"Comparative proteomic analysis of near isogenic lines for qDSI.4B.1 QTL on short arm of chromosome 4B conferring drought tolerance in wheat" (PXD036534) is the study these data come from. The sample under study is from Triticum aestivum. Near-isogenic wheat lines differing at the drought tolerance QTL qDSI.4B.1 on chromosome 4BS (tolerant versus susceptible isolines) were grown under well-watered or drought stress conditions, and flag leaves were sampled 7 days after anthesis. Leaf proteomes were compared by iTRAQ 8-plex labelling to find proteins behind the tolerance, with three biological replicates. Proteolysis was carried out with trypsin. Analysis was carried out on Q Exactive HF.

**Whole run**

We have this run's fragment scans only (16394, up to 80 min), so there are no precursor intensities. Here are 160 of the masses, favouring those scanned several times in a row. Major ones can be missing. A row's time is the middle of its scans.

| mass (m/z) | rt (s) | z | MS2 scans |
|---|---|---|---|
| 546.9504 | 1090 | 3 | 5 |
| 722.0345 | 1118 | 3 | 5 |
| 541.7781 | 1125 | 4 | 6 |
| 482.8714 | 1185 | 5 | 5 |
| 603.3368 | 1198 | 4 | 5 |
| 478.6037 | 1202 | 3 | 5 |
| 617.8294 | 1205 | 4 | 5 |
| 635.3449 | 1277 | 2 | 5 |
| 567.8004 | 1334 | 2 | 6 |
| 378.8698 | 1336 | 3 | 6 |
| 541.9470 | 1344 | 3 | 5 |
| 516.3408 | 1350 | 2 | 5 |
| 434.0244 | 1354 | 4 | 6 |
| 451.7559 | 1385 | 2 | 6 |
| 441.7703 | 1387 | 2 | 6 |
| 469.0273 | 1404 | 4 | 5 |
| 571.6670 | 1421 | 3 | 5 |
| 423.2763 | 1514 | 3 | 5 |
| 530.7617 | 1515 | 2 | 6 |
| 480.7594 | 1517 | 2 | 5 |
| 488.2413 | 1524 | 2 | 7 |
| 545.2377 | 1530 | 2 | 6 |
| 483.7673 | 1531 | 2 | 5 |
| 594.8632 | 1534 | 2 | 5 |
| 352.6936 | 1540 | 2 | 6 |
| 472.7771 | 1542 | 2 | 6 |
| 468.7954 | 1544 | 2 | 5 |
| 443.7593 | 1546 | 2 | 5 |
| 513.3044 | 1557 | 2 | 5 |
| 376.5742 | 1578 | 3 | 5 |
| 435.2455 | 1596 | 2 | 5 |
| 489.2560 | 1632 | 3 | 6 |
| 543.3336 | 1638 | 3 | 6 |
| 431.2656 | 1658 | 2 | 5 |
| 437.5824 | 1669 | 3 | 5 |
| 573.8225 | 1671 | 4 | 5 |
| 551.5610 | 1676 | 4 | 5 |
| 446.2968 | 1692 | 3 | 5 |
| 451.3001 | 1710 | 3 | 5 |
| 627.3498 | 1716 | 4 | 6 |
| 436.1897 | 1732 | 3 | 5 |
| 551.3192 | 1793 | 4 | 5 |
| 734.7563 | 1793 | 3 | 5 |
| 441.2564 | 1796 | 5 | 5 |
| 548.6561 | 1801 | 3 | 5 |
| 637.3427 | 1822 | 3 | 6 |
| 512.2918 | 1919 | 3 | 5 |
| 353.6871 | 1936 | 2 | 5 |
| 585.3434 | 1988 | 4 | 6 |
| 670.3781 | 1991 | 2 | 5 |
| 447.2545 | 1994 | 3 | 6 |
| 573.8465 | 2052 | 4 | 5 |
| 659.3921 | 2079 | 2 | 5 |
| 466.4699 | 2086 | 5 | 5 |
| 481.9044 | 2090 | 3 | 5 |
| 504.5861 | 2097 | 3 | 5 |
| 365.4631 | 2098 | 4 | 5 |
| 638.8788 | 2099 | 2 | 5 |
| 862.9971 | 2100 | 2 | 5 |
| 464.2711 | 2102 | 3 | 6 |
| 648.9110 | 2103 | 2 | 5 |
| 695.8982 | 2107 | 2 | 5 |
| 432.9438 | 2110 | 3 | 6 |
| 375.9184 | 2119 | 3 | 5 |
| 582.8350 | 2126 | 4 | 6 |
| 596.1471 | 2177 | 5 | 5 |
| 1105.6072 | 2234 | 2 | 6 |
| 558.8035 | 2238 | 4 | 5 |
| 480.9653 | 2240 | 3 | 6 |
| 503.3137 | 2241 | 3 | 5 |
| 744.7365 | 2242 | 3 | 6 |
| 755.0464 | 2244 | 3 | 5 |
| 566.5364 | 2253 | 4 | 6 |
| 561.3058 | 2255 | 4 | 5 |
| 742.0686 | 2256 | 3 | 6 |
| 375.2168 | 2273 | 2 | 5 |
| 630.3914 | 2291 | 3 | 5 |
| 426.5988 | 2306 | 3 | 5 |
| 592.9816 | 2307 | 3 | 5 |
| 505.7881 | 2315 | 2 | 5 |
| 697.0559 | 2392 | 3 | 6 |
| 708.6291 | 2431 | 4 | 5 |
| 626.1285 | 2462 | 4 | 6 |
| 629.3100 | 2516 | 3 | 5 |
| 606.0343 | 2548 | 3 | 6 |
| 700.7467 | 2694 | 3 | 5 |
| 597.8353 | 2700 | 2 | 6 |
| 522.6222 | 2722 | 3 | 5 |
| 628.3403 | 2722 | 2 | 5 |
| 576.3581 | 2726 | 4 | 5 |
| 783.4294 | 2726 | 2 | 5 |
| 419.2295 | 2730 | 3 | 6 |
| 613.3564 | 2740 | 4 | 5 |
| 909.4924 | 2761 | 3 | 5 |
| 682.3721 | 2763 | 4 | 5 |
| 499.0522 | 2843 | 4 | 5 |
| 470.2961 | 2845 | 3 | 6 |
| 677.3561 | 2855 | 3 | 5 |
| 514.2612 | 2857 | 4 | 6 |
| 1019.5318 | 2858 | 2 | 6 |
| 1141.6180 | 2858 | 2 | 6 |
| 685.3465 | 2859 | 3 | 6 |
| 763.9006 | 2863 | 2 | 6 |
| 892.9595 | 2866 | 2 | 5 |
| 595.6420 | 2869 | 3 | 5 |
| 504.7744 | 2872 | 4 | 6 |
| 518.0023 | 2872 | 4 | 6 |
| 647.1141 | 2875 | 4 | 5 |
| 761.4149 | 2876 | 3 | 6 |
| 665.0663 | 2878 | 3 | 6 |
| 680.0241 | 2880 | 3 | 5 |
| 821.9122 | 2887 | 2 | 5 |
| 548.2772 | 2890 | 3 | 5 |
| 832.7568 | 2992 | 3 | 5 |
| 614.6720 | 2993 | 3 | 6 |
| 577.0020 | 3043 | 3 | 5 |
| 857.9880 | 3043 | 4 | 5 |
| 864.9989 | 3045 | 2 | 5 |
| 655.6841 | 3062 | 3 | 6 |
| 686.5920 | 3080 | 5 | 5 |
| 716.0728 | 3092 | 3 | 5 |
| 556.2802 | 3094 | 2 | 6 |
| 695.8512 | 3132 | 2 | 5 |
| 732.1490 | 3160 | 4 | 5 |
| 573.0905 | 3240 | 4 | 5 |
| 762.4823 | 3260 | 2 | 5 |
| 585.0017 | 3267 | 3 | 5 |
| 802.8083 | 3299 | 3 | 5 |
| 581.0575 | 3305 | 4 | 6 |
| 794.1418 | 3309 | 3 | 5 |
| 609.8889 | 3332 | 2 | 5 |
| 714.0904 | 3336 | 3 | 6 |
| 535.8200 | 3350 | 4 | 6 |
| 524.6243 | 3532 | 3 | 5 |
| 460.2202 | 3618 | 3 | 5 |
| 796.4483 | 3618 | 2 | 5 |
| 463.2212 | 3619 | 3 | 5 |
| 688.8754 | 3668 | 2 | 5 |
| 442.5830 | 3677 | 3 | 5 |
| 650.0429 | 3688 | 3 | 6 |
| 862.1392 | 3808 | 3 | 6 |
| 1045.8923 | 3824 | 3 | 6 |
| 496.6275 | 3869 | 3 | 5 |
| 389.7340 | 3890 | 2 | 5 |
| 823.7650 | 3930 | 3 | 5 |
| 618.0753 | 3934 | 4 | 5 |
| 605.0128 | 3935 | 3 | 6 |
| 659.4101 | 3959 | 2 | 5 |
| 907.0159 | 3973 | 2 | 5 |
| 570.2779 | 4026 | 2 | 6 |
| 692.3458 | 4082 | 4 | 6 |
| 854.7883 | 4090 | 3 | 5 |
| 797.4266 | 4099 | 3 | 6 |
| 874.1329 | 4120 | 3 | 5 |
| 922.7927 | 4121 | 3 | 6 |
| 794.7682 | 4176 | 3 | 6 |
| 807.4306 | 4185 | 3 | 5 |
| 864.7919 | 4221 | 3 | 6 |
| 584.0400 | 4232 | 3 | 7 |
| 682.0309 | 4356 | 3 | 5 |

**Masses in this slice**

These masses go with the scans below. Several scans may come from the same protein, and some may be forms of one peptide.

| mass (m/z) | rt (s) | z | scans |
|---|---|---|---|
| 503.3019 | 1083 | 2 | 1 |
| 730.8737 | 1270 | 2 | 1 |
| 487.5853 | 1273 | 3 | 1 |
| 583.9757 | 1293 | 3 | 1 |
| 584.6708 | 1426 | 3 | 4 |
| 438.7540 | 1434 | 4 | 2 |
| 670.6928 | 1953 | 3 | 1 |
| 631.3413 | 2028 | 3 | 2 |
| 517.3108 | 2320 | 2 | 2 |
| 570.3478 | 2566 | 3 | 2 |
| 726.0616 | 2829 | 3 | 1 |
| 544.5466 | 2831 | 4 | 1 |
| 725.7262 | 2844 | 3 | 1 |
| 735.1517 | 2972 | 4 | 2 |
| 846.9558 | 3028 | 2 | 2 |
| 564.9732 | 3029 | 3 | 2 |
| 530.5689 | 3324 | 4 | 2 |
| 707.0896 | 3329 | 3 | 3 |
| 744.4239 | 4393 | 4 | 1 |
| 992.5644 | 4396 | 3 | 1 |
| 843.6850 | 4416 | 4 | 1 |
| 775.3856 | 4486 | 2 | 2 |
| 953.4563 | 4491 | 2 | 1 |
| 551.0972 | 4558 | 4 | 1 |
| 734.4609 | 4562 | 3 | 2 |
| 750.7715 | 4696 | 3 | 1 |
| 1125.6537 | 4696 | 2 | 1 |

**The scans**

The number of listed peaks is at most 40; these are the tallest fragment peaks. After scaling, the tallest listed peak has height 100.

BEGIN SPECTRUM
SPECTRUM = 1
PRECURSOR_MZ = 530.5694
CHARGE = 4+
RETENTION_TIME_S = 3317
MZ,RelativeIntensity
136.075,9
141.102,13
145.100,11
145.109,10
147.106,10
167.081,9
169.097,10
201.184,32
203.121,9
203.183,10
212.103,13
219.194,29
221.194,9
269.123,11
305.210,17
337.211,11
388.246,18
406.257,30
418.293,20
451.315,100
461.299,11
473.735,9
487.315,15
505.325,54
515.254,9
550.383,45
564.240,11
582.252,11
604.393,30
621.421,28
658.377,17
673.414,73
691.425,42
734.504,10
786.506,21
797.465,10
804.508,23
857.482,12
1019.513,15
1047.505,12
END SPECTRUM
Best candidate: [iTRAQ8plex]-TVVSIPNGPSELAVK[iTRAQ8plex] - 99%
Ions assigned:
451.315  y1
550.383  y2
621.421  y3
734.504  y4
658.377  y10^2
406.257  b1
505.325  b2
604.393  b3
691.425  b4
804.508  b5
487.315  b2-18
673.414  b4-18
212.103  internal PN
269.123  internal PNG
582.252  internal PNGPSE
305.210  tag ion

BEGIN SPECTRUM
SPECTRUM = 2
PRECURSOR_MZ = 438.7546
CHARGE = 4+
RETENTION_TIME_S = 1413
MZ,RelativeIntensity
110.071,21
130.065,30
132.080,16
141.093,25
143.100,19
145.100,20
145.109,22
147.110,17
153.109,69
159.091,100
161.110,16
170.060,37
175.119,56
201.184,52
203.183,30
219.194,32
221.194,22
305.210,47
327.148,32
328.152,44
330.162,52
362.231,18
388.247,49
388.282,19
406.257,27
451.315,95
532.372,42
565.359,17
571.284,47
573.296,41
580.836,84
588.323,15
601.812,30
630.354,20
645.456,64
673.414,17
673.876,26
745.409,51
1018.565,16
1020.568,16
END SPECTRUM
Best candidate: [iTRAQ8plex]-TWGGRPENVK[iTRAQ8plex] - 90%
Ions assigned:
451.315  y1
580.836  y8^2
673.876  y9^2
406.257  b1
601.812  b8^2
532.372  y2-18
159.091  immonium W
305.210  tag ion

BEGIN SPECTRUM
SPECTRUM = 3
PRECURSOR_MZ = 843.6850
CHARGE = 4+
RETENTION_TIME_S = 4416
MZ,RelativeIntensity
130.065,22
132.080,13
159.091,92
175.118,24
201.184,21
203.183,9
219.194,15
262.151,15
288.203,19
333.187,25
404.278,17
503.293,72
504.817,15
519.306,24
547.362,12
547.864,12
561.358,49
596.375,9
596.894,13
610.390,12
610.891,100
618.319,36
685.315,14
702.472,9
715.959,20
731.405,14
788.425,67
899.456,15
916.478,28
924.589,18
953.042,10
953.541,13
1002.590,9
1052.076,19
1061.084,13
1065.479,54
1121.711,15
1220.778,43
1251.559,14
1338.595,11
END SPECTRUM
Best candidate: [iTRAQ8plex]-VDK[iTRAQ8plex]GLVPLTGSNDESWC[Methylthio]QGLDGLASR - 99%
Ions assigned:
175.118  y1
262.151  y2
333.187  y3
503.293  y5
618.319  y6
731.405  y7
788.425  y8
916.478  y9
1065.479  y10
1251.559  y11
1338.595  y12
404.278  b1
519.306  b2
504.817  b4^2
1121.711  b5
561.358  b5^2
1220.778  b6
610.891  b6^2
715.959  b8^2
953.042  b13^2
1061.084  b15^2
899.456  y9-17
1052.076  b15-18^2
159.091  immonium W
953.541  b13^2+i

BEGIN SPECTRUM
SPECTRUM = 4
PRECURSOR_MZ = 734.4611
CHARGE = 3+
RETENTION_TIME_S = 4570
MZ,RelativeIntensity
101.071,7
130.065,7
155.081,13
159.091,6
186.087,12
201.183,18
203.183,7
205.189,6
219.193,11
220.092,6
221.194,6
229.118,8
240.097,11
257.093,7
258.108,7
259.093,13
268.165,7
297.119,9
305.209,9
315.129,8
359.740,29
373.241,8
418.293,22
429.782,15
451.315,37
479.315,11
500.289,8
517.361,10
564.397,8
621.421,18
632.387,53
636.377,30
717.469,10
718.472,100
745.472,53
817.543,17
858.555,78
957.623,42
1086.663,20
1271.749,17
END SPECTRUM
Best candidate: [iTRAQ8plex]-IVDILVEQGIVPGIK[iTRAQ8plex] - 99%
Ions assigned:
451.315  y1
564.397  y2
621.421  y3
718.472  y4
359.740  y4^2
817.543  y5
418.293  b1
517.361  b2
632.387  b3
745.472  b4
858.555  b5
957.623  b6
1086.663  b7
1271.749  b9
155.081  internal PG
186.087  internal QG
229.118  internal DI
240.097  internal EQ-18
258.108  internal EQ
268.165  internal PGI
297.119  internal EQG-18
315.129  internal EQG
101.071  immonium Q
305.209  tag ion

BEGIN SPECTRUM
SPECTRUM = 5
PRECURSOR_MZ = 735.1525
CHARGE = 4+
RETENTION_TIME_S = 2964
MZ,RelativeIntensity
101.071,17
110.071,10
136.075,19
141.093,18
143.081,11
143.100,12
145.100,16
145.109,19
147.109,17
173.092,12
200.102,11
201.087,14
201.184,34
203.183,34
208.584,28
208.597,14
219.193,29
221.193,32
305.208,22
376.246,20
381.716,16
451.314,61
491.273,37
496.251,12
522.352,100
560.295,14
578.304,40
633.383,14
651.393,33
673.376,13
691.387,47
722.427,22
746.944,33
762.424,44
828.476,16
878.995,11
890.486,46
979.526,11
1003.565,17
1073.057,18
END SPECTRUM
Best candidate: [iTRAQ8plex]-AN[Deamidated]SLAQLGK[iTRAQ8plex]YTSDGEAAEAK[iTRAQ8plex] - 99%
Ions assigned:
451.314  y1
522.352  y2
651.393  y3
722.427  y4
979.526  y7
376.246  b1
491.273  b2
578.304  b3
691.387  b4
762.424  b5
890.486  b6
1003.565  b7
746.944  b9^2
828.476  b10^2
878.995  b11^2
1073.057  b15^2
633.383  y3-18
560.295  b3-18
673.376  b4-18
143.081  internal AA
173.092  internal EA-28
200.102  internal AQ
201.087  internal EA
101.071  immonium Q
136.075  immonium Y
305.208  tag ion

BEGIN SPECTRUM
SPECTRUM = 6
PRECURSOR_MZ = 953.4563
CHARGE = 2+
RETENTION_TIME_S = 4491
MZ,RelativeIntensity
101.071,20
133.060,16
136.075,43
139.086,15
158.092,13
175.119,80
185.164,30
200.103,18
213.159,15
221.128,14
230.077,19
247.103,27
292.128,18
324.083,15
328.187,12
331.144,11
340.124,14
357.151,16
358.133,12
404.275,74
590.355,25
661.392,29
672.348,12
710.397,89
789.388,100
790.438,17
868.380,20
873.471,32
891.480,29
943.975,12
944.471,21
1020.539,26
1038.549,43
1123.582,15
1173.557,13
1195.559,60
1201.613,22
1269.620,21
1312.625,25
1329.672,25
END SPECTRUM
Best candidate: [iTRAQ8plex]-VWAETFYQMAQNN - 99%
Ions assigned:
133.060  y1
247.103  y2
404.275  b1
590.355  b2
661.392  b3
790.438  b4
891.480  b5
1038.549  b6
1201.613  b7
1329.672  b8
230.077  y2-17
357.151  y3-18
358.133  y3-17
873.471  b5-18
1020.539  b6-18
1312.625  b8-17
200.103  internal AQ
292.128  internal YQ
331.144  internal QMA
101.071  immonium Q
136.075  immonium Y

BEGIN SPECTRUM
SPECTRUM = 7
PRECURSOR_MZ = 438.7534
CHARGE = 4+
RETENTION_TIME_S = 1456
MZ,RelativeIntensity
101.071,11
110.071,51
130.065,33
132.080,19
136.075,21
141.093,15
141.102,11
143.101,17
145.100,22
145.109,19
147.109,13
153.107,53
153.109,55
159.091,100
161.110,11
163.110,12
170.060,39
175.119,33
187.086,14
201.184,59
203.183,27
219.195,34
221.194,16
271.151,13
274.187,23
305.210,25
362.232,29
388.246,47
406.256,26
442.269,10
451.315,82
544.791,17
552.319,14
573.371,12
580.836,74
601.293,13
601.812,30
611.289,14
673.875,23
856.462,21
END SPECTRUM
The same precursor as scan 2. Shared peaks include scan 2's b1, b8^2, y1, y8^2 and y9^2.
Best candidate: [iTRAQ8plex]-TWGGRPENVK[iTRAQ8plex] - 99%
Ions assigned:
451.315  y1
580.836  y8^2
673.875  y9^2
406.256  b1
544.791  b7^2
601.812  b8^2
271.151  internal GGR
159.091  immonium W
305.210  tag ion

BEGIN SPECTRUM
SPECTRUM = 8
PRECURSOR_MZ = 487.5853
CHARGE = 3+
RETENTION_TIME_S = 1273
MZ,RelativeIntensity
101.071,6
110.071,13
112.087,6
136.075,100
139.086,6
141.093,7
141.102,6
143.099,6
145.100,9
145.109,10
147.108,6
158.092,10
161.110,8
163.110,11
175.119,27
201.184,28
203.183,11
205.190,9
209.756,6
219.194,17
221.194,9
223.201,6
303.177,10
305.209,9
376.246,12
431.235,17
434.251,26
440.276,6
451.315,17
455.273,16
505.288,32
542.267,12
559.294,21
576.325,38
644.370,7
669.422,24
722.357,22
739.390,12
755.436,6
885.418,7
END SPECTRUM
Best candidate: [iTRAQ8plex]-EAAYYQQGAR - 99%
Ions assigned:
175.119  y1
303.177  y3
431.235  y4
559.294  y5
722.357  y6
885.418  y7
434.251  b1
505.288  b2
576.325  b3
739.390  b4
158.092  y1-17
542.267  y5-17
101.071  immonium Q
112.087  immonium R-17
136.075  immonium Y

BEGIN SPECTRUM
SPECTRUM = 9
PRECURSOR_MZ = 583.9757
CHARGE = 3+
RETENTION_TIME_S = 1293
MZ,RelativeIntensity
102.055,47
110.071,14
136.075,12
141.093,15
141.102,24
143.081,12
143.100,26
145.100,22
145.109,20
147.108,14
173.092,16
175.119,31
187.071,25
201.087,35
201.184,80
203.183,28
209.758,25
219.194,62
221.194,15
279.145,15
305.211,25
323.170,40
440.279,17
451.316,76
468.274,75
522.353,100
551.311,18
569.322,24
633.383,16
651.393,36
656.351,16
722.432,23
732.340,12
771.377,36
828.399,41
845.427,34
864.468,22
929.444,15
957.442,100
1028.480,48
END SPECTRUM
Compared with scan 5, this peptide measures about 1187.68 Da lighter. The peaks in common include that scan's y1, y2, y3 and y4.
Best candidate: [iTRAQ8plex]-YTSDGEAAEAK[iTRAQ8plex] - 99%
Ions assigned:
451.316  y1
522.353  y2
651.393  y3
722.432  y4
468.274  b1
569.322  b2
656.351  b3
771.377  b4
828.399  b5
957.442  b6
1028.480  b7
633.383  y3-18
551.311  b2-18
440.279  a1
929.444  a6
143.081  internal AA
173.092  internal EA-28
187.071  internal GE
201.087  internal EA
102.055  immonium E
136.075  immonium Y
305.211  tag ion

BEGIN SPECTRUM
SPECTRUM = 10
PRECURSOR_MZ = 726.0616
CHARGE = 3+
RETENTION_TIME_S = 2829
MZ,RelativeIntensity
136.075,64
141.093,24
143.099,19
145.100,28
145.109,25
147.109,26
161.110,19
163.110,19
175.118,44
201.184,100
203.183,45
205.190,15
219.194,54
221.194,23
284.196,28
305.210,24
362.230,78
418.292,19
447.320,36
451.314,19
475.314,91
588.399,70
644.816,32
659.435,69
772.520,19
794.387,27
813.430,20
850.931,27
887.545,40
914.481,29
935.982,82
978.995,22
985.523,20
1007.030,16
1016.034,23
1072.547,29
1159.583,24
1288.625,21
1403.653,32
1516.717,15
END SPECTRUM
Best candidate: [iTRAQ8plex]-GILAIDESSATC[Methylthio]GK[iTRAQ8plex]R picked at isotope +1 - 99%
Ions assigned:
175.118  y1
813.430  y4
914.481  y5
985.523  y6
1072.547  y7
1159.583  y8
1288.625  y9
644.816  y9^2
1403.653  y10
1516.717  y11
794.387  y12^2
850.931  y13^2
362.230  b1
475.314  b2
588.399  b3
659.435  b4
772.520  b5
887.545  b6
447.320  a2
305.210  tag ion

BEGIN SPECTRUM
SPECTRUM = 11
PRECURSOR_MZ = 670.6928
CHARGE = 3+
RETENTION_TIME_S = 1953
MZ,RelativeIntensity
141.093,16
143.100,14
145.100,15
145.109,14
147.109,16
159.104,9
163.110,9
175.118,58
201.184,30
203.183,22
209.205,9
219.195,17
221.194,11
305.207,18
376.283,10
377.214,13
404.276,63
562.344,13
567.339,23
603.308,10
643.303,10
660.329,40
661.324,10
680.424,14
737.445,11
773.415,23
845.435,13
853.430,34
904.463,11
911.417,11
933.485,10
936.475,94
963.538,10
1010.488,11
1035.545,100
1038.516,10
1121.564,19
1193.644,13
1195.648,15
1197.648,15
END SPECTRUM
Best candidate: [iTRAQ8plex]-SIGLENTEANRQAFR - 60%
Ions assigned:
175.118  y1
562.344  b3
845.435  y7-17

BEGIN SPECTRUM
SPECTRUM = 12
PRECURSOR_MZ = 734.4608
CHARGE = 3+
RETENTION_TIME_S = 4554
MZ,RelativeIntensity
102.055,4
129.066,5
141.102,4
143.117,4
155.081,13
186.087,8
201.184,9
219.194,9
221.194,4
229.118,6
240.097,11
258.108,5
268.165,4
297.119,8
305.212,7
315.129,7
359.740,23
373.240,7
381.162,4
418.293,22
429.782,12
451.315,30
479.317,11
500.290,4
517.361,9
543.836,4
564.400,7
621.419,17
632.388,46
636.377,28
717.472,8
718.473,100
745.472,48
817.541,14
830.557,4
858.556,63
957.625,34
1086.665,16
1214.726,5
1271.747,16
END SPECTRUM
Same precursor as scan 4 and at about the same time. Shared peaks include scan 4's b7, b9, y1, y2, y3, y4, y4^2 and y5.
Best candidate: [iTRAQ8plex]-IVDILVEQGIVPGIK[iTRAQ8plex] - 99%
Ions assigned:
451.315  y1
564.400  y2
621.419  y3
718.473  y4
359.740  y4^2
817.541  y5
418.293  b1
517.361  b2
632.388  b3
745.472  b4
858.556  b5
957.625  b6
1086.665  b7
1214.726  b8
1271.747  b9
717.472  a4
830.557  a5
155.081  internal PG
186.087  internal QG
229.118  internal DI
240.097  internal EQ-18
258.108  internal EQ
268.165  internal PGI
297.119  internal EQG-18
315.129  internal EQG
102.055  immonium E
305.212  tag ion

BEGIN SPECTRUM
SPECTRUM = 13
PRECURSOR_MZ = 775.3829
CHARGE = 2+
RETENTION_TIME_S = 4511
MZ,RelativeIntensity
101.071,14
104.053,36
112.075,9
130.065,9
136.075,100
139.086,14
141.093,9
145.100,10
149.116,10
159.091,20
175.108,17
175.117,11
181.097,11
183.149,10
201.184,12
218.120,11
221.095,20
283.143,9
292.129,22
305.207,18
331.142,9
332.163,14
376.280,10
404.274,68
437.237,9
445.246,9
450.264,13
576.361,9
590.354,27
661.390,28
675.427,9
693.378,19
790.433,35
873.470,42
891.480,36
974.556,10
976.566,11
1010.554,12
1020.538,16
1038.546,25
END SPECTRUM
Compared with scan 6, this peptide measures about 356.15 Da lighter. Recurring here: scan 6's b1, b2, b3, b4, b5 and b6.
Best candidate: [iTRAQ8plex]-VWAETFYQMA - 99%
Ions assigned:
221.095  y2
404.274  b1
590.354  b2
661.390  b3
790.433  b4
891.480  b5
1038.546  b6
331.142  y3-18
873.470  b5-18
1020.538  b6-18
376.280  a1
1010.554  a6
292.129  internal YQ
101.071  immonium Q
104.053  immonium M
136.075  immonium Y
159.091  immonium W

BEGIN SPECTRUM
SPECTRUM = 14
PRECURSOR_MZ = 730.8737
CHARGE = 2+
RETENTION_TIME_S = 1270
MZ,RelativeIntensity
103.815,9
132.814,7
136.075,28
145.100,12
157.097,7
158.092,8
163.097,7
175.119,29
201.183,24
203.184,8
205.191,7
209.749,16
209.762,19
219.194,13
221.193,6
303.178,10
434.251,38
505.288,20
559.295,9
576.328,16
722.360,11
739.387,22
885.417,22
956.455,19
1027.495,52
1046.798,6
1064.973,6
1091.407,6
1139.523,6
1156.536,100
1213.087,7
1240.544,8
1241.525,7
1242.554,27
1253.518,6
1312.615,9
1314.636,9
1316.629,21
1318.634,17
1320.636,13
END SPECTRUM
Same neutral mass as scan 8, at another charge and at about the same time. Shared peaks include that scan's b2, b3, b4, y1, y3, y5, y6 and y7.
Best candidate: [iTRAQ8plex]-EAAYYQQGAR - 99%
Ions assigned:
175.119  y1
303.178  y3
559.295  y5
722.360  y6
885.417  y7
956.455  y8
1027.495  y9
434.251  b1
505.288  b2
576.328  b3
739.387  b4
158.092  y1-17
136.075  immonium Y

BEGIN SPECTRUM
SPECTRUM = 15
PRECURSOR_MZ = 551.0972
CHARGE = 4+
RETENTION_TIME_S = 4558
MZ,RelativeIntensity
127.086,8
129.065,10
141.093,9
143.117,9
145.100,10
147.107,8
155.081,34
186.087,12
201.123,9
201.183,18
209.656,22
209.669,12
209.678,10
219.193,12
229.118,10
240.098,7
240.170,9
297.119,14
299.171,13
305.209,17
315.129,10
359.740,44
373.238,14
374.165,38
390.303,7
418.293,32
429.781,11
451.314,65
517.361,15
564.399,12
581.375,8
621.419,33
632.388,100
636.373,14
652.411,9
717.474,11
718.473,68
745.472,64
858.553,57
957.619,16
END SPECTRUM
Same neutral mass as scan 12, at another charge and at about the same time. Shared peaks include scan 12's b4, b5, b6, y1, y2, y3, y4 and y4^2.
Best candidate: [iTRAQ8plex]-IVDILVEQGIVPGIK[iTRAQ8plex] - 99%
Ions assigned:
451.314  y1
564.399  y2
621.419  y3
718.473  y4
359.740  y4^2
418.293  b1
517.361  b2
632.388  b3
745.472  b4
858.553  b5
957.619  b6
390.303  a1
717.474  a4
127.086  internal PG-28
155.081  internal PG
186.087  internal QG
201.123  internal DI-28
229.118  internal DI
297.119  internal EQG-18
299.171  internal QGI
315.129  internal EQG
305.209  tag ion

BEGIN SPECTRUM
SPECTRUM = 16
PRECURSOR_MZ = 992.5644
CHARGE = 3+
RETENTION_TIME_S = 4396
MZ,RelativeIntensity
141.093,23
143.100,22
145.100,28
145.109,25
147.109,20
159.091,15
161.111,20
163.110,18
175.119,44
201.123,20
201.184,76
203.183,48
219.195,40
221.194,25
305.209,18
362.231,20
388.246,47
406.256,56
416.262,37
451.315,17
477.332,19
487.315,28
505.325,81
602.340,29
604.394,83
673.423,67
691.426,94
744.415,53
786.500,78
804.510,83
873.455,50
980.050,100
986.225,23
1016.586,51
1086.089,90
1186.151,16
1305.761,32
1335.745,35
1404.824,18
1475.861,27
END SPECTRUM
Best candidate: [iTRAQ8plex]-TVVSIPN[Deamidated]GPSELAVK[iTRAQ8plex]EAAWGLAR picked at isotope +1 - 90%
Ions assigned:
175.119  y1
416.262  y4
602.340  y5
744.415  y7
873.455  y8
1305.761  y9
1404.824  y10
1475.861  y11
980.050  y16^2
1086.089  y18^2
1186.151  y20^2
406.256  b1
505.325  b2
604.394  b3
691.426  b4
804.510  b5
1016.586  b7
487.315  b2-18
673.423  b4-18
786.500  b5-18
477.332  a2
986.225  precursor-18^3
201.123  internal SI
159.091  immonium W

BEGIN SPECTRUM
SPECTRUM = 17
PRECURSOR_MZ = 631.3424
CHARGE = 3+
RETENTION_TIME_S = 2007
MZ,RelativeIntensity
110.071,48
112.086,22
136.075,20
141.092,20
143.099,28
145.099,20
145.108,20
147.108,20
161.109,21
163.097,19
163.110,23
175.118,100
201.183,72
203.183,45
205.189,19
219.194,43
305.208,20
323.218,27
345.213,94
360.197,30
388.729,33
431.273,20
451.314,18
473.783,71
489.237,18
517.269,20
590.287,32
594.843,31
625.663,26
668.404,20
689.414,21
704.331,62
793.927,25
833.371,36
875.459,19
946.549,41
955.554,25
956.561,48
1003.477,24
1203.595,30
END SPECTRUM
Best candidate: [iTRAQ8plex]-RLDSIGLENTEANR - 99%
Ions assigned:
175.118  y1
360.197  y3
489.237  y4
590.287  y5
704.331  y6
833.371  y7
1003.477  y9
1203.595  y11
689.414  b3
345.213  b3^2
388.729  b4^2
946.549  b6
473.783  b6^2
594.843  b8^2
793.927  b12-17^2
625.663  precursor-17^3
112.086  immonium R-17

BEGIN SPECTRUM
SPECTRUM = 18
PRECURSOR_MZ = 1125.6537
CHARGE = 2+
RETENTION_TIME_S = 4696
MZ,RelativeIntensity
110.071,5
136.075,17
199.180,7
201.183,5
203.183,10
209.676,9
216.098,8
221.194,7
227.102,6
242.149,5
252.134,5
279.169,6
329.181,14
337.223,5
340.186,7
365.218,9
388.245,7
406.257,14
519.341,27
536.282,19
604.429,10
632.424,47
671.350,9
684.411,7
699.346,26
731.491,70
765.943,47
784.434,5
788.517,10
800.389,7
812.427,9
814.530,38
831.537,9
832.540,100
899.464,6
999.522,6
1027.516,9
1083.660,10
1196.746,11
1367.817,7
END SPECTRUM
Best candidate: [iTRAQ8plex]-TLLVTPPGLGNYISGAILF - 99%
Ions assigned:
279.169  y2
406.257  b1
519.341  b2
632.424  b3
731.491  b4
832.540  b5
1083.660  b8
1196.746  b9
1367.817  b11
814.530  b5-18
604.429  a3
216.098  internal SGA
242.149  internal GAI
252.134  internal PPG
329.181  internal ISGA
365.218  internal PPGL
536.282  internal PPGLGN
136.075  immonium Y

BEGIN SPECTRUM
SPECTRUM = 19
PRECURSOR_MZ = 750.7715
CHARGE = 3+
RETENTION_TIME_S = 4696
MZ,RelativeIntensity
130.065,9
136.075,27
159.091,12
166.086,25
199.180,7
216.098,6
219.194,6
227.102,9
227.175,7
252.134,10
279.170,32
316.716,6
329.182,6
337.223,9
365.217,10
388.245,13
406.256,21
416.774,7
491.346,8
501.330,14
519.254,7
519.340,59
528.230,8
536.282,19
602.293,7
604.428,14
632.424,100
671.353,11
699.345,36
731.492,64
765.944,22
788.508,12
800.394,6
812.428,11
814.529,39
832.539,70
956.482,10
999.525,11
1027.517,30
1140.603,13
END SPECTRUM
The same neutral mass as scan 18, at another charge and at about the same time. Recurring here: scan 18's b1, b2, b3, b4, b5 and y2.
Best candidate: [iTRAQ8plex]-TLLVTPPGLGNYISGAILF - 90%
Ions assigned:
166.086  y1
279.170  y2
406.256  b1
519.340  b2
632.424  b3
731.492  b4
832.539  b5
501.330  b2-18
814.529  b5-18
491.346  a2
604.428  a3
199.180  internal LL-28
216.098  internal SGA
227.175  internal LL
252.134  internal PPG
329.182  internal ISGA
365.217  internal PPGL
536.282  internal PPGLGN
602.293  internal PGLGNY
136.075  immonium Y

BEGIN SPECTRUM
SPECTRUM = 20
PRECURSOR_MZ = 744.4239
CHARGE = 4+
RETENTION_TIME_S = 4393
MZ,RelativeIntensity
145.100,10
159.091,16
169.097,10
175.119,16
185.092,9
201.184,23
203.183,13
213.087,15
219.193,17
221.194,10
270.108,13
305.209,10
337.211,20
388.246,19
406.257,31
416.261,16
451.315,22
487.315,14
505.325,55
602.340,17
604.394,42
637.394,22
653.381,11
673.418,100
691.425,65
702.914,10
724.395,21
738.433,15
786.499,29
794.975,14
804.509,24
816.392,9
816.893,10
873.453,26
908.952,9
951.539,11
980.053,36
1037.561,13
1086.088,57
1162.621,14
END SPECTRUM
Compared with scan 1, the neutral mass is about 855.42 Da heavier. Recurring here: that scan's b1, b2, b3, b4 and b5. Shifted by that mass, divided by the ion's charge: scan 1's y10^2 to 1086.088 (y18^2 here).
Best candidate: [iTRAQ8plex]-TVVSIPN[Deamidated]GPSELAVK[iTRAQ8plex]EAAWGLAR - 98%
Ions assigned:
175.119  y1
416.261  y4
602.340  y5
873.453  y8
653.381  y9^2
702.914  y10^2
738.433  y11^2
794.975  y12^2
951.539  y15^2
980.053  y16^2
1037.561  y17^2
1086.088  y18^2
724.395  y18^3
406.257  b1
505.325  b2
604.394  b3
691.425  b4
804.509  b5
487.315  b2-18
673.418  b4-18
786.499  b5-18
185.092  internal PS
213.087  internal PN[Deamidated]
270.108  internal PN[Deamidated]G
159.091  immonium W
305.209  tag ion

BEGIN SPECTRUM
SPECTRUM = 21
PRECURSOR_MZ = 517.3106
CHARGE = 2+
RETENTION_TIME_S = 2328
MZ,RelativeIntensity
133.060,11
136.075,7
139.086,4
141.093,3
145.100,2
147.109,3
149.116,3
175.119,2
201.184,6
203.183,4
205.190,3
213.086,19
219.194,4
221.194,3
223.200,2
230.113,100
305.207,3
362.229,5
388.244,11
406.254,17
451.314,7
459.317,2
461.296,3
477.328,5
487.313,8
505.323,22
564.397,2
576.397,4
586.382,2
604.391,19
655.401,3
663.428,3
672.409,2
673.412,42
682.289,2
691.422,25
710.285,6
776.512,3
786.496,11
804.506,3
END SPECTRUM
Relative to scan 1, this peptide measures about 1085.64 Da lighter. The peaks in common include scan 1's b1, b2, b3, b4 and b5.
Best candidate: [iTRAQ8plex]-TVVSIPN - 99%
Ions assigned:
133.060  y1
230.113  y2
406.254  b1
505.323  b2
604.391  b3
691.422  b4
804.506  b5
213.086  y2-17
487.313  b2-18
586.382  b3-18
673.412  b4-18
786.496  b5-18
477.328  a2
576.397  a3
663.428  a4
776.512  a5

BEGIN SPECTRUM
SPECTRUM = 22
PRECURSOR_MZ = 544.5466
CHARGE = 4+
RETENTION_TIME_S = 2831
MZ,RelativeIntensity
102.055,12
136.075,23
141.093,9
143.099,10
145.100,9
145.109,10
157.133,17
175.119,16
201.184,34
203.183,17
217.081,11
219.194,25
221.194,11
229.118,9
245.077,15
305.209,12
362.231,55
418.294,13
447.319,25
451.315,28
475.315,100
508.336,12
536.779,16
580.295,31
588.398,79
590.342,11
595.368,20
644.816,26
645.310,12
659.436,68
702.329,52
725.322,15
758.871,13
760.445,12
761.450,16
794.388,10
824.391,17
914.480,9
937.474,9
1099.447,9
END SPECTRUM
Best candidate: [iTRAQ8plex]-GILAIDESSATC[Methylthio]GK[iTRAQ8plex]R - 99%
Ions assigned:
175.119  y1
914.480  y5
536.779  y7^2
580.295  y8^2
644.816  y9^2
702.329  y10^2
758.871  y11^2
794.388  y12^2
362.231  b1
475.315  b2
588.398  b3
659.436  b4
447.319  a2
217.081  internal ES
229.118  internal ID
245.077  internal DE
102.055  immonium E
305.209  tag ion

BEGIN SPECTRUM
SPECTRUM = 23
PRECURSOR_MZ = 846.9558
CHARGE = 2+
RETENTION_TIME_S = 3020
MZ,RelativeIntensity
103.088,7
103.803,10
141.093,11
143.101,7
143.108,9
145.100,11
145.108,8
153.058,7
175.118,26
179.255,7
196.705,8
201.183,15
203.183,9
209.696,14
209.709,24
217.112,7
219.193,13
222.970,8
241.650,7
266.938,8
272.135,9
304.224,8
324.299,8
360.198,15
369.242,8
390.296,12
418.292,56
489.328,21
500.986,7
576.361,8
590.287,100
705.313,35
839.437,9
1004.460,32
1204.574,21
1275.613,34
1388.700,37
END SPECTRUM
Best candidate: [iTRAQ8plex]-LASIGLEN[Deamidated]TEANR - 99%
Ions assigned:
175.118  y1
360.198  y3
590.287  y5
705.313  y6
1004.460  y9
1204.574  y11
1275.613  y12
418.292  b1
489.328  b2
576.361  b3
272.135  y2-17
390.296  a1

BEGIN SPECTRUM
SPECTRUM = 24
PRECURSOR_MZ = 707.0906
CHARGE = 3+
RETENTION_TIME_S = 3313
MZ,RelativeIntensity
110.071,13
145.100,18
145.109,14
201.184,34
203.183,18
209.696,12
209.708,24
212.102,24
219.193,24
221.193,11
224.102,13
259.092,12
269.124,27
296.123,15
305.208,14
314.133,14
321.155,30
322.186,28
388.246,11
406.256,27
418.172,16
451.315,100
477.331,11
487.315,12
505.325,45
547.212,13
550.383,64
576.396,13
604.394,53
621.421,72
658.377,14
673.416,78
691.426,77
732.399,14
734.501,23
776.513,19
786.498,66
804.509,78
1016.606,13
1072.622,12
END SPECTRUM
Same neutral mass as scan 1, at another charge and at about the same time. Recurring here: scan 1's b3, b4, b5, y1, y2, y3, y4 and y10^2.
Best candidate: [iTRAQ8plex]-TVVSIPNGPSELAVK[iTRAQ8plex] - 99%
Ions assigned:
451.315  y1
550.383  y2
621.421  y3
734.501  y4
658.377  y10^2
406.256  b1
505.325  b2
604.394  b3
691.426  b4
804.509  b5
1072.622  b8
487.315  b2-18
673.416  b4-18
786.498  b5-18
477.331  a2
576.396  a3
776.513  a5
212.102  internal PN
269.124  internal PNG
296.123  internal PSE-18
314.133  internal PSE
305.208  tag ion

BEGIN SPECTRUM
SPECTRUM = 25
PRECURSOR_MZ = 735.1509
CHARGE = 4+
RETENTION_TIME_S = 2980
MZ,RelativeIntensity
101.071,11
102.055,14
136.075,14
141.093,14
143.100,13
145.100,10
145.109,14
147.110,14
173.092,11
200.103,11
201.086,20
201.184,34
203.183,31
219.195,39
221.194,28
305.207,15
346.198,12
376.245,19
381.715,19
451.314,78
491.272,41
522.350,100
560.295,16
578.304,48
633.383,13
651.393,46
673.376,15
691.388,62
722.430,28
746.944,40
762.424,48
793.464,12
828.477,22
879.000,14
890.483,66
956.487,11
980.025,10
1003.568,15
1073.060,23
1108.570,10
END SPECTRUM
The same precursor as scan 5 and at about the same time. Shared peaks include that scan's b9^2, b10^2, b11^2, b15^2, y1, y2, y3 and y4.
Best candidate: [iTRAQ8plex]-AN[Deamidated]SLAQLGK[iTRAQ8plex]YTSDGEAAEAK[iTRAQ8plex] - 99%
Ions assigned:
451.314  y1
522.350  y2
651.393  y3
722.430  y4
793.464  y5
376.245  b1
491.272  b2
578.304  b3
691.388  b4
762.424  b5
890.483  b6
1003.568  b7
746.944  b9^2
828.477  b10^2
879.000  b11^2
980.025  b13^2
1073.060  b15^2
1108.570  b16^2
633.383  y3-18
560.295  b3-18
673.376  b4-18
173.092  internal EA-28
200.103  internal AQ
201.086  internal EA
101.071  immonium Q
102.055  immonium E
136.075  immonium Y

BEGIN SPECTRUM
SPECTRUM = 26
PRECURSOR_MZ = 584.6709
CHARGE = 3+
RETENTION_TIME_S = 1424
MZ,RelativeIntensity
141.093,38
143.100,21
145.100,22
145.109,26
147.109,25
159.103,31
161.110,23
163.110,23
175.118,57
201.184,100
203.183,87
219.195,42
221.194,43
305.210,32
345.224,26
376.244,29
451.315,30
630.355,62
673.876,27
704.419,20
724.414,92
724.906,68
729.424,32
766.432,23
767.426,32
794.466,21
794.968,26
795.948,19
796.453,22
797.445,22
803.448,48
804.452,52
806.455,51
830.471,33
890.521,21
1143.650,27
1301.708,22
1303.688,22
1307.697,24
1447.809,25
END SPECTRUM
Best candidate: [iTRAQ8plex]-TWGGRPENVK[iTRAQ8plex] - 90%
Ions assigned:
451.315  y1
890.521  y5
673.876  y9^2
1301.708  b9
1143.650  y8-17
305.210  tag ion

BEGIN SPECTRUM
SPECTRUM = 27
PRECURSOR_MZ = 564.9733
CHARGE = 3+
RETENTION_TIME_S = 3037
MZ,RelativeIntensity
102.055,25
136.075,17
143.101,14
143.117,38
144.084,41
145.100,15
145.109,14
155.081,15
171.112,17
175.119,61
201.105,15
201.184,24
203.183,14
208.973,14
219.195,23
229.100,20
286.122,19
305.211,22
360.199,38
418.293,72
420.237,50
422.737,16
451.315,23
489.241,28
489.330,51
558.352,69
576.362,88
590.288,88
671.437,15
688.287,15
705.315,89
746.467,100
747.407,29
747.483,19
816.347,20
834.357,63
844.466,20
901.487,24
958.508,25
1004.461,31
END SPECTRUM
The same neutral mass as scan 23, in a different charge state and at about the same time. Recurring here: scan 23's b1, b2, b3, y1, y3, y5, y6 and y9.
Best candidate: [iTRAQ8plex]-LASIGLEN[Deamidated]TEANR - 99%
Ions assigned:
175.119  y1
360.199  y3
489.241  y4
590.288  y5
705.315  y6
834.357  y7
1004.461  y9
418.293  b1
489.330  b2
576.362  b3
746.467  b5
688.287  y6-17
816.347  y7-18
558.352  b3-18
671.437  b4-18
143.117  internal IG-28
171.112  internal IG
102.055  immonium E
305.211  tag ion

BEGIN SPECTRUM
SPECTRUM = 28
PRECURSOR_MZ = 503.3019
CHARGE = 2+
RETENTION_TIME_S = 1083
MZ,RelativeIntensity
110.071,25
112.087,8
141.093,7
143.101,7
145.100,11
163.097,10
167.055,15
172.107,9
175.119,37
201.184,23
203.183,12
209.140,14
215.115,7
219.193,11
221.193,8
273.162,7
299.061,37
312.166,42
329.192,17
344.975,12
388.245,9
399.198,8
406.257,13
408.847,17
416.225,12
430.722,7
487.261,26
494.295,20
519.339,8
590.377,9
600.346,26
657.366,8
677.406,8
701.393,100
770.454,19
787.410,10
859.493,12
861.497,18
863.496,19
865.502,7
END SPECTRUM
Best candidate: [iTRAQ8plex]-TIASPGR - 98%
Ions assigned:
175.119  y1
329.192  y3
416.225  y4
487.261  y5
600.346  y6
406.257  b1
519.339  b2
590.377  b3
677.406  b4
215.115  y2-17
312.166  y3-17
399.198  y4-17
494.295  precursor-18^2
112.087  immonium R-17

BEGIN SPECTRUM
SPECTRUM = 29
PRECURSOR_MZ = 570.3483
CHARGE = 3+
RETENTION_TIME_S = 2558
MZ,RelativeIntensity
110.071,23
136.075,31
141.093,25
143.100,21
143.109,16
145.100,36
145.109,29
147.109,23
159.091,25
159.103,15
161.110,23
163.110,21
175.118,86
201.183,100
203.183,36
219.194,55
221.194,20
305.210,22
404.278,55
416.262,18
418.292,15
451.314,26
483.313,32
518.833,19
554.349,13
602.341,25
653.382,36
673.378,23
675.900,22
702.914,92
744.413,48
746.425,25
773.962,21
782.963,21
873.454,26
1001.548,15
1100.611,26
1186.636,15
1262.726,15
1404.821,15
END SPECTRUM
Against scan 20, the neutral mass is about 1265.64 Da lighter. Recurring here: scan 20's y1, y4, y5, y8 and y9^2.
Best candidate: [iTRAQ8plex]-VK[iTRAQ8plex]EAAWGLAR - 99%
Ions assigned:
175.118  y1
416.262  y4
602.341  y5
673.378  y6
744.413  y7
873.454  y8
653.382  y9^2
404.278  b1
483.313  b3^2
518.833  b4^2
554.349  b5^2
675.900  b7^2
159.091  immonium W
305.210  tag ion

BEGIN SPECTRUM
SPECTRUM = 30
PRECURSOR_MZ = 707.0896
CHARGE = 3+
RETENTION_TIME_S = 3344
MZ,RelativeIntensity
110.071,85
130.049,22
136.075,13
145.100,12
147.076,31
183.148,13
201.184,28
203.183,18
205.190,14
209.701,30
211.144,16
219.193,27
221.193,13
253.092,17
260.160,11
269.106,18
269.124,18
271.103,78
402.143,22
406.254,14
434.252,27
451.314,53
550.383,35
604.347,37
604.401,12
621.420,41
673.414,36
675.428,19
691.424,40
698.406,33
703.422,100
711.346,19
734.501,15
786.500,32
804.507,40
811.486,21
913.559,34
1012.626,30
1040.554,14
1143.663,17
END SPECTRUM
The same neutral mass as scan 1, at another charge and at about the same time. The peaks in common include that scan's b1, b4, b5, y1, y2, y3 and y4.
Best candidate: [iTRAQ8plex]-TVVSIPNGPSELAVK[iTRAQ8plex] - 99%
Ions assigned:
451.314  y1
550.383  y2
621.420  y3
734.501  y4
406.254  b1
691.424  b4
804.507  b5
673.414  b4-18
786.500  b5-18
269.124  internal PNG

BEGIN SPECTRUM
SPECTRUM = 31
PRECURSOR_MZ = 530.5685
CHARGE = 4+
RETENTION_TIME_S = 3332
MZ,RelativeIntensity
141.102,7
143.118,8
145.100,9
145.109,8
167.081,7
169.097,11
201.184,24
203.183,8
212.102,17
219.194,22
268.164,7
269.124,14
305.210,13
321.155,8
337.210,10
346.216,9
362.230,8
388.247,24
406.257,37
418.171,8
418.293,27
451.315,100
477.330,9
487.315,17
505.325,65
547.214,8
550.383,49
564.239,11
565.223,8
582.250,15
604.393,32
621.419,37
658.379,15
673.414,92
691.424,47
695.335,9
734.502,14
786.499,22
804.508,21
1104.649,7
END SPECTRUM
The same neutral mass as scan 30, at another charge and at about the same time. The peaks in common include that scan's b1, b4, b5, y1, y2, y3 and y4.
Best candidate: [iTRAQ8plex]-TVVSIPNGPSELAVK[iTRAQ8plex] - 99%
Ions assigned:
451.315  y1
550.383  y2
621.419  y3
734.502  y4
1104.649  y8
658.379  y10^2
406.257  b1
505.325  b2
604.393  b3
691.424  b4
804.508  b5
487.315  b2-18
673.414  b4-18
786.499  b5-18
477.330  a2
212.102  internal PN
269.124  internal PNG
582.250  internal PNGPSE
305.210  tag ion

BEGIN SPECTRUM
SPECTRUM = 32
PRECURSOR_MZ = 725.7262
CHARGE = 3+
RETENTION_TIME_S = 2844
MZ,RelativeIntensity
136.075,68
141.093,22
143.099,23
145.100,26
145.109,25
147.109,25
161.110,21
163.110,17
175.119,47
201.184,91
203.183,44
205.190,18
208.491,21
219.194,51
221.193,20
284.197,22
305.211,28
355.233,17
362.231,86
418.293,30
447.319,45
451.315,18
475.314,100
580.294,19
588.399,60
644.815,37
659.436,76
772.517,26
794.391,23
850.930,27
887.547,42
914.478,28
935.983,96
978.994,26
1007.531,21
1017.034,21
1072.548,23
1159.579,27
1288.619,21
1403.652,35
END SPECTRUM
Same neutral mass as scan 22, at another charge and at about the same time. Shared peaks include that scan's b2, b3, b4, y1, y5, y8^2, y9^2 and y12^2.
Best candidate: [iTRAQ8plex]-GILAIDESSATC[Methylthio]GK[iTRAQ8plex]R - 99%
Ions assigned:
175.119  y1
914.478  y5
1072.548  y7
1159.579  y8
580.294  y8^2
1288.619  y9
644.815  y9^2
1403.652  y10
794.391  y12^2
850.930  y13^2
362.231  b1
475.314  b2
588.399  b3
659.436  b4
772.517  b5
887.547  b6
447.319  a2
305.211  tag ion

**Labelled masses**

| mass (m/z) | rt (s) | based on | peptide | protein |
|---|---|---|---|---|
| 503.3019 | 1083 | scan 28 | [iTRAQ8plex]-TIASPGR | FBA6 |
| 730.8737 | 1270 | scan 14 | [iTRAQ8plex]-EAAYYQQGAR | FBA6 |
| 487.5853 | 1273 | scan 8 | [iTRAQ8plex]-EAAYYQQGAR | FBA6 |
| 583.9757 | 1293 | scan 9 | [iTRAQ8plex]-YTSDGEAAEAK[iTRAQ8plex] | a variant or close relative of FBA6 |
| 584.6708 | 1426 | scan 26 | [iTRAQ8plex]-TWGGRPENVK[iTRAQ8plex] | a variant or close relative of FBA6 |
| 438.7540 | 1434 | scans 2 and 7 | [iTRAQ8plex]-TWGGRPENVK[iTRAQ8plex] | a variant or close relative of FBA6 |
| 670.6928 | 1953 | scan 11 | [iTRAQ8plex]-SIGLENTEANRQAFR (uncertain) | a variant or close relative of FBA6, if the peptide is right |
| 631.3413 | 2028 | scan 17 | [iTRAQ8plex]-RLDSIGLENTEANR | a variant or close relative of FBA6 |
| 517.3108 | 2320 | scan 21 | [iTRAQ8plex]-TVVSIPN | FBA6 |
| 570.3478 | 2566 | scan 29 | [iTRAQ8plex]-VK[iTRAQ8plex]EAAWGLAR | FBA6 |
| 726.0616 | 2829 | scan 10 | [iTRAQ8plex]-GILAIDESSATC[Methylthio]GK[iTRAQ8plex]R picked at isotope +1 | a variant or close relative of FBA6 |
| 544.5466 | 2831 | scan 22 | [iTRAQ8plex]-GILAIDESSATC[Methylthio]GK[iTRAQ8plex]R | a variant or close relative of FBA6 |
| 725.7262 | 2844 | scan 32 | [iTRAQ8plex]-GILAIDESSATC[Methylthio]GK[iTRAQ8plex]R | a variant or close relative of FBA6 |
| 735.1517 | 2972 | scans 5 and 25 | [iTRAQ8plex]-AN[Deamidated]SLAQLGK[iTRAQ8plex]YTSDGEAAEAK[iTRAQ8plex] | a variant or close relative of FBA6 |
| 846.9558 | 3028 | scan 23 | [iTRAQ8plex]-LASIGLEN[Deamidated]TEANR | FBA6 |
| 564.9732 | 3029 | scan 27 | [iTRAQ8plex]-LASIGLEN[Deamidated]TEANR | FBA6 |
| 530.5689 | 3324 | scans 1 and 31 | [iTRAQ8plex]-TVVSIPNGPSELAVK[iTRAQ8plex] | FBA6 |
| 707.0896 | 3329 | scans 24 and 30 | [iTRAQ8plex]-TVVSIPNGPSELAVK[iTRAQ8plex] | FBA6 |
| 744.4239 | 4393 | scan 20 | [iTRAQ8plex]-TVVSIPN[Deamidated]GPSELAVK[iTRAQ8plex]EAAWGLAR | FBA6 |
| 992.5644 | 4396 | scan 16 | [iTRAQ8plex]-TVVSIPN[Deamidated]GPSELAVK[iTRAQ8plex]EAAWGLAR picked at isotope +1 | FBA6 |
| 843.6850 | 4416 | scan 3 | [iTRAQ8plex]-VDK[iTRAQ8plex]GLVPLTGSNDESWC[Methylthio]QGLDGLASR | a variant or close relative of FBA6 |
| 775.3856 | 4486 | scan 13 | [iTRAQ8plex]-VWAETFYQMA | a variant or close relative of FBA6 |
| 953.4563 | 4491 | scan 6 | [iTRAQ8plex]-VWAETFYQMAQNN | a variant or close relative of FBA6 |
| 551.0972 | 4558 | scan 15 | [iTRAQ8plex]-IVDILVEQGIVPGIK[iTRAQ8plex] | FBA6 |
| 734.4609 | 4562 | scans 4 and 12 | [iTRAQ8plex]-IVDILVEQGIVPGIK[iTRAQ8plex] | FBA6 |
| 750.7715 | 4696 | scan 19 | [iTRAQ8plex]-TLLVTPPGLGNYISGAILF | FBA6 |
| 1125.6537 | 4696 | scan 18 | [iTRAQ8plex]-TLLVTPPGLGNYISGAILF | FBA6 |

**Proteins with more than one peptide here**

- Scans 1, 2, 3, 4, 5, 6, 7, 8, 9, 10, 12, 13, 14, 15, 16, 17, 18, 19, 20, 21, 22, 23, 24, 25, 26, 27, 28, 29, 30, 31 and 32: 17 peptides of Fructose-bisphosphate aldolase (FBA6, A0A9R1GUC0) or of its close relatives. Scan 11 may belong here too.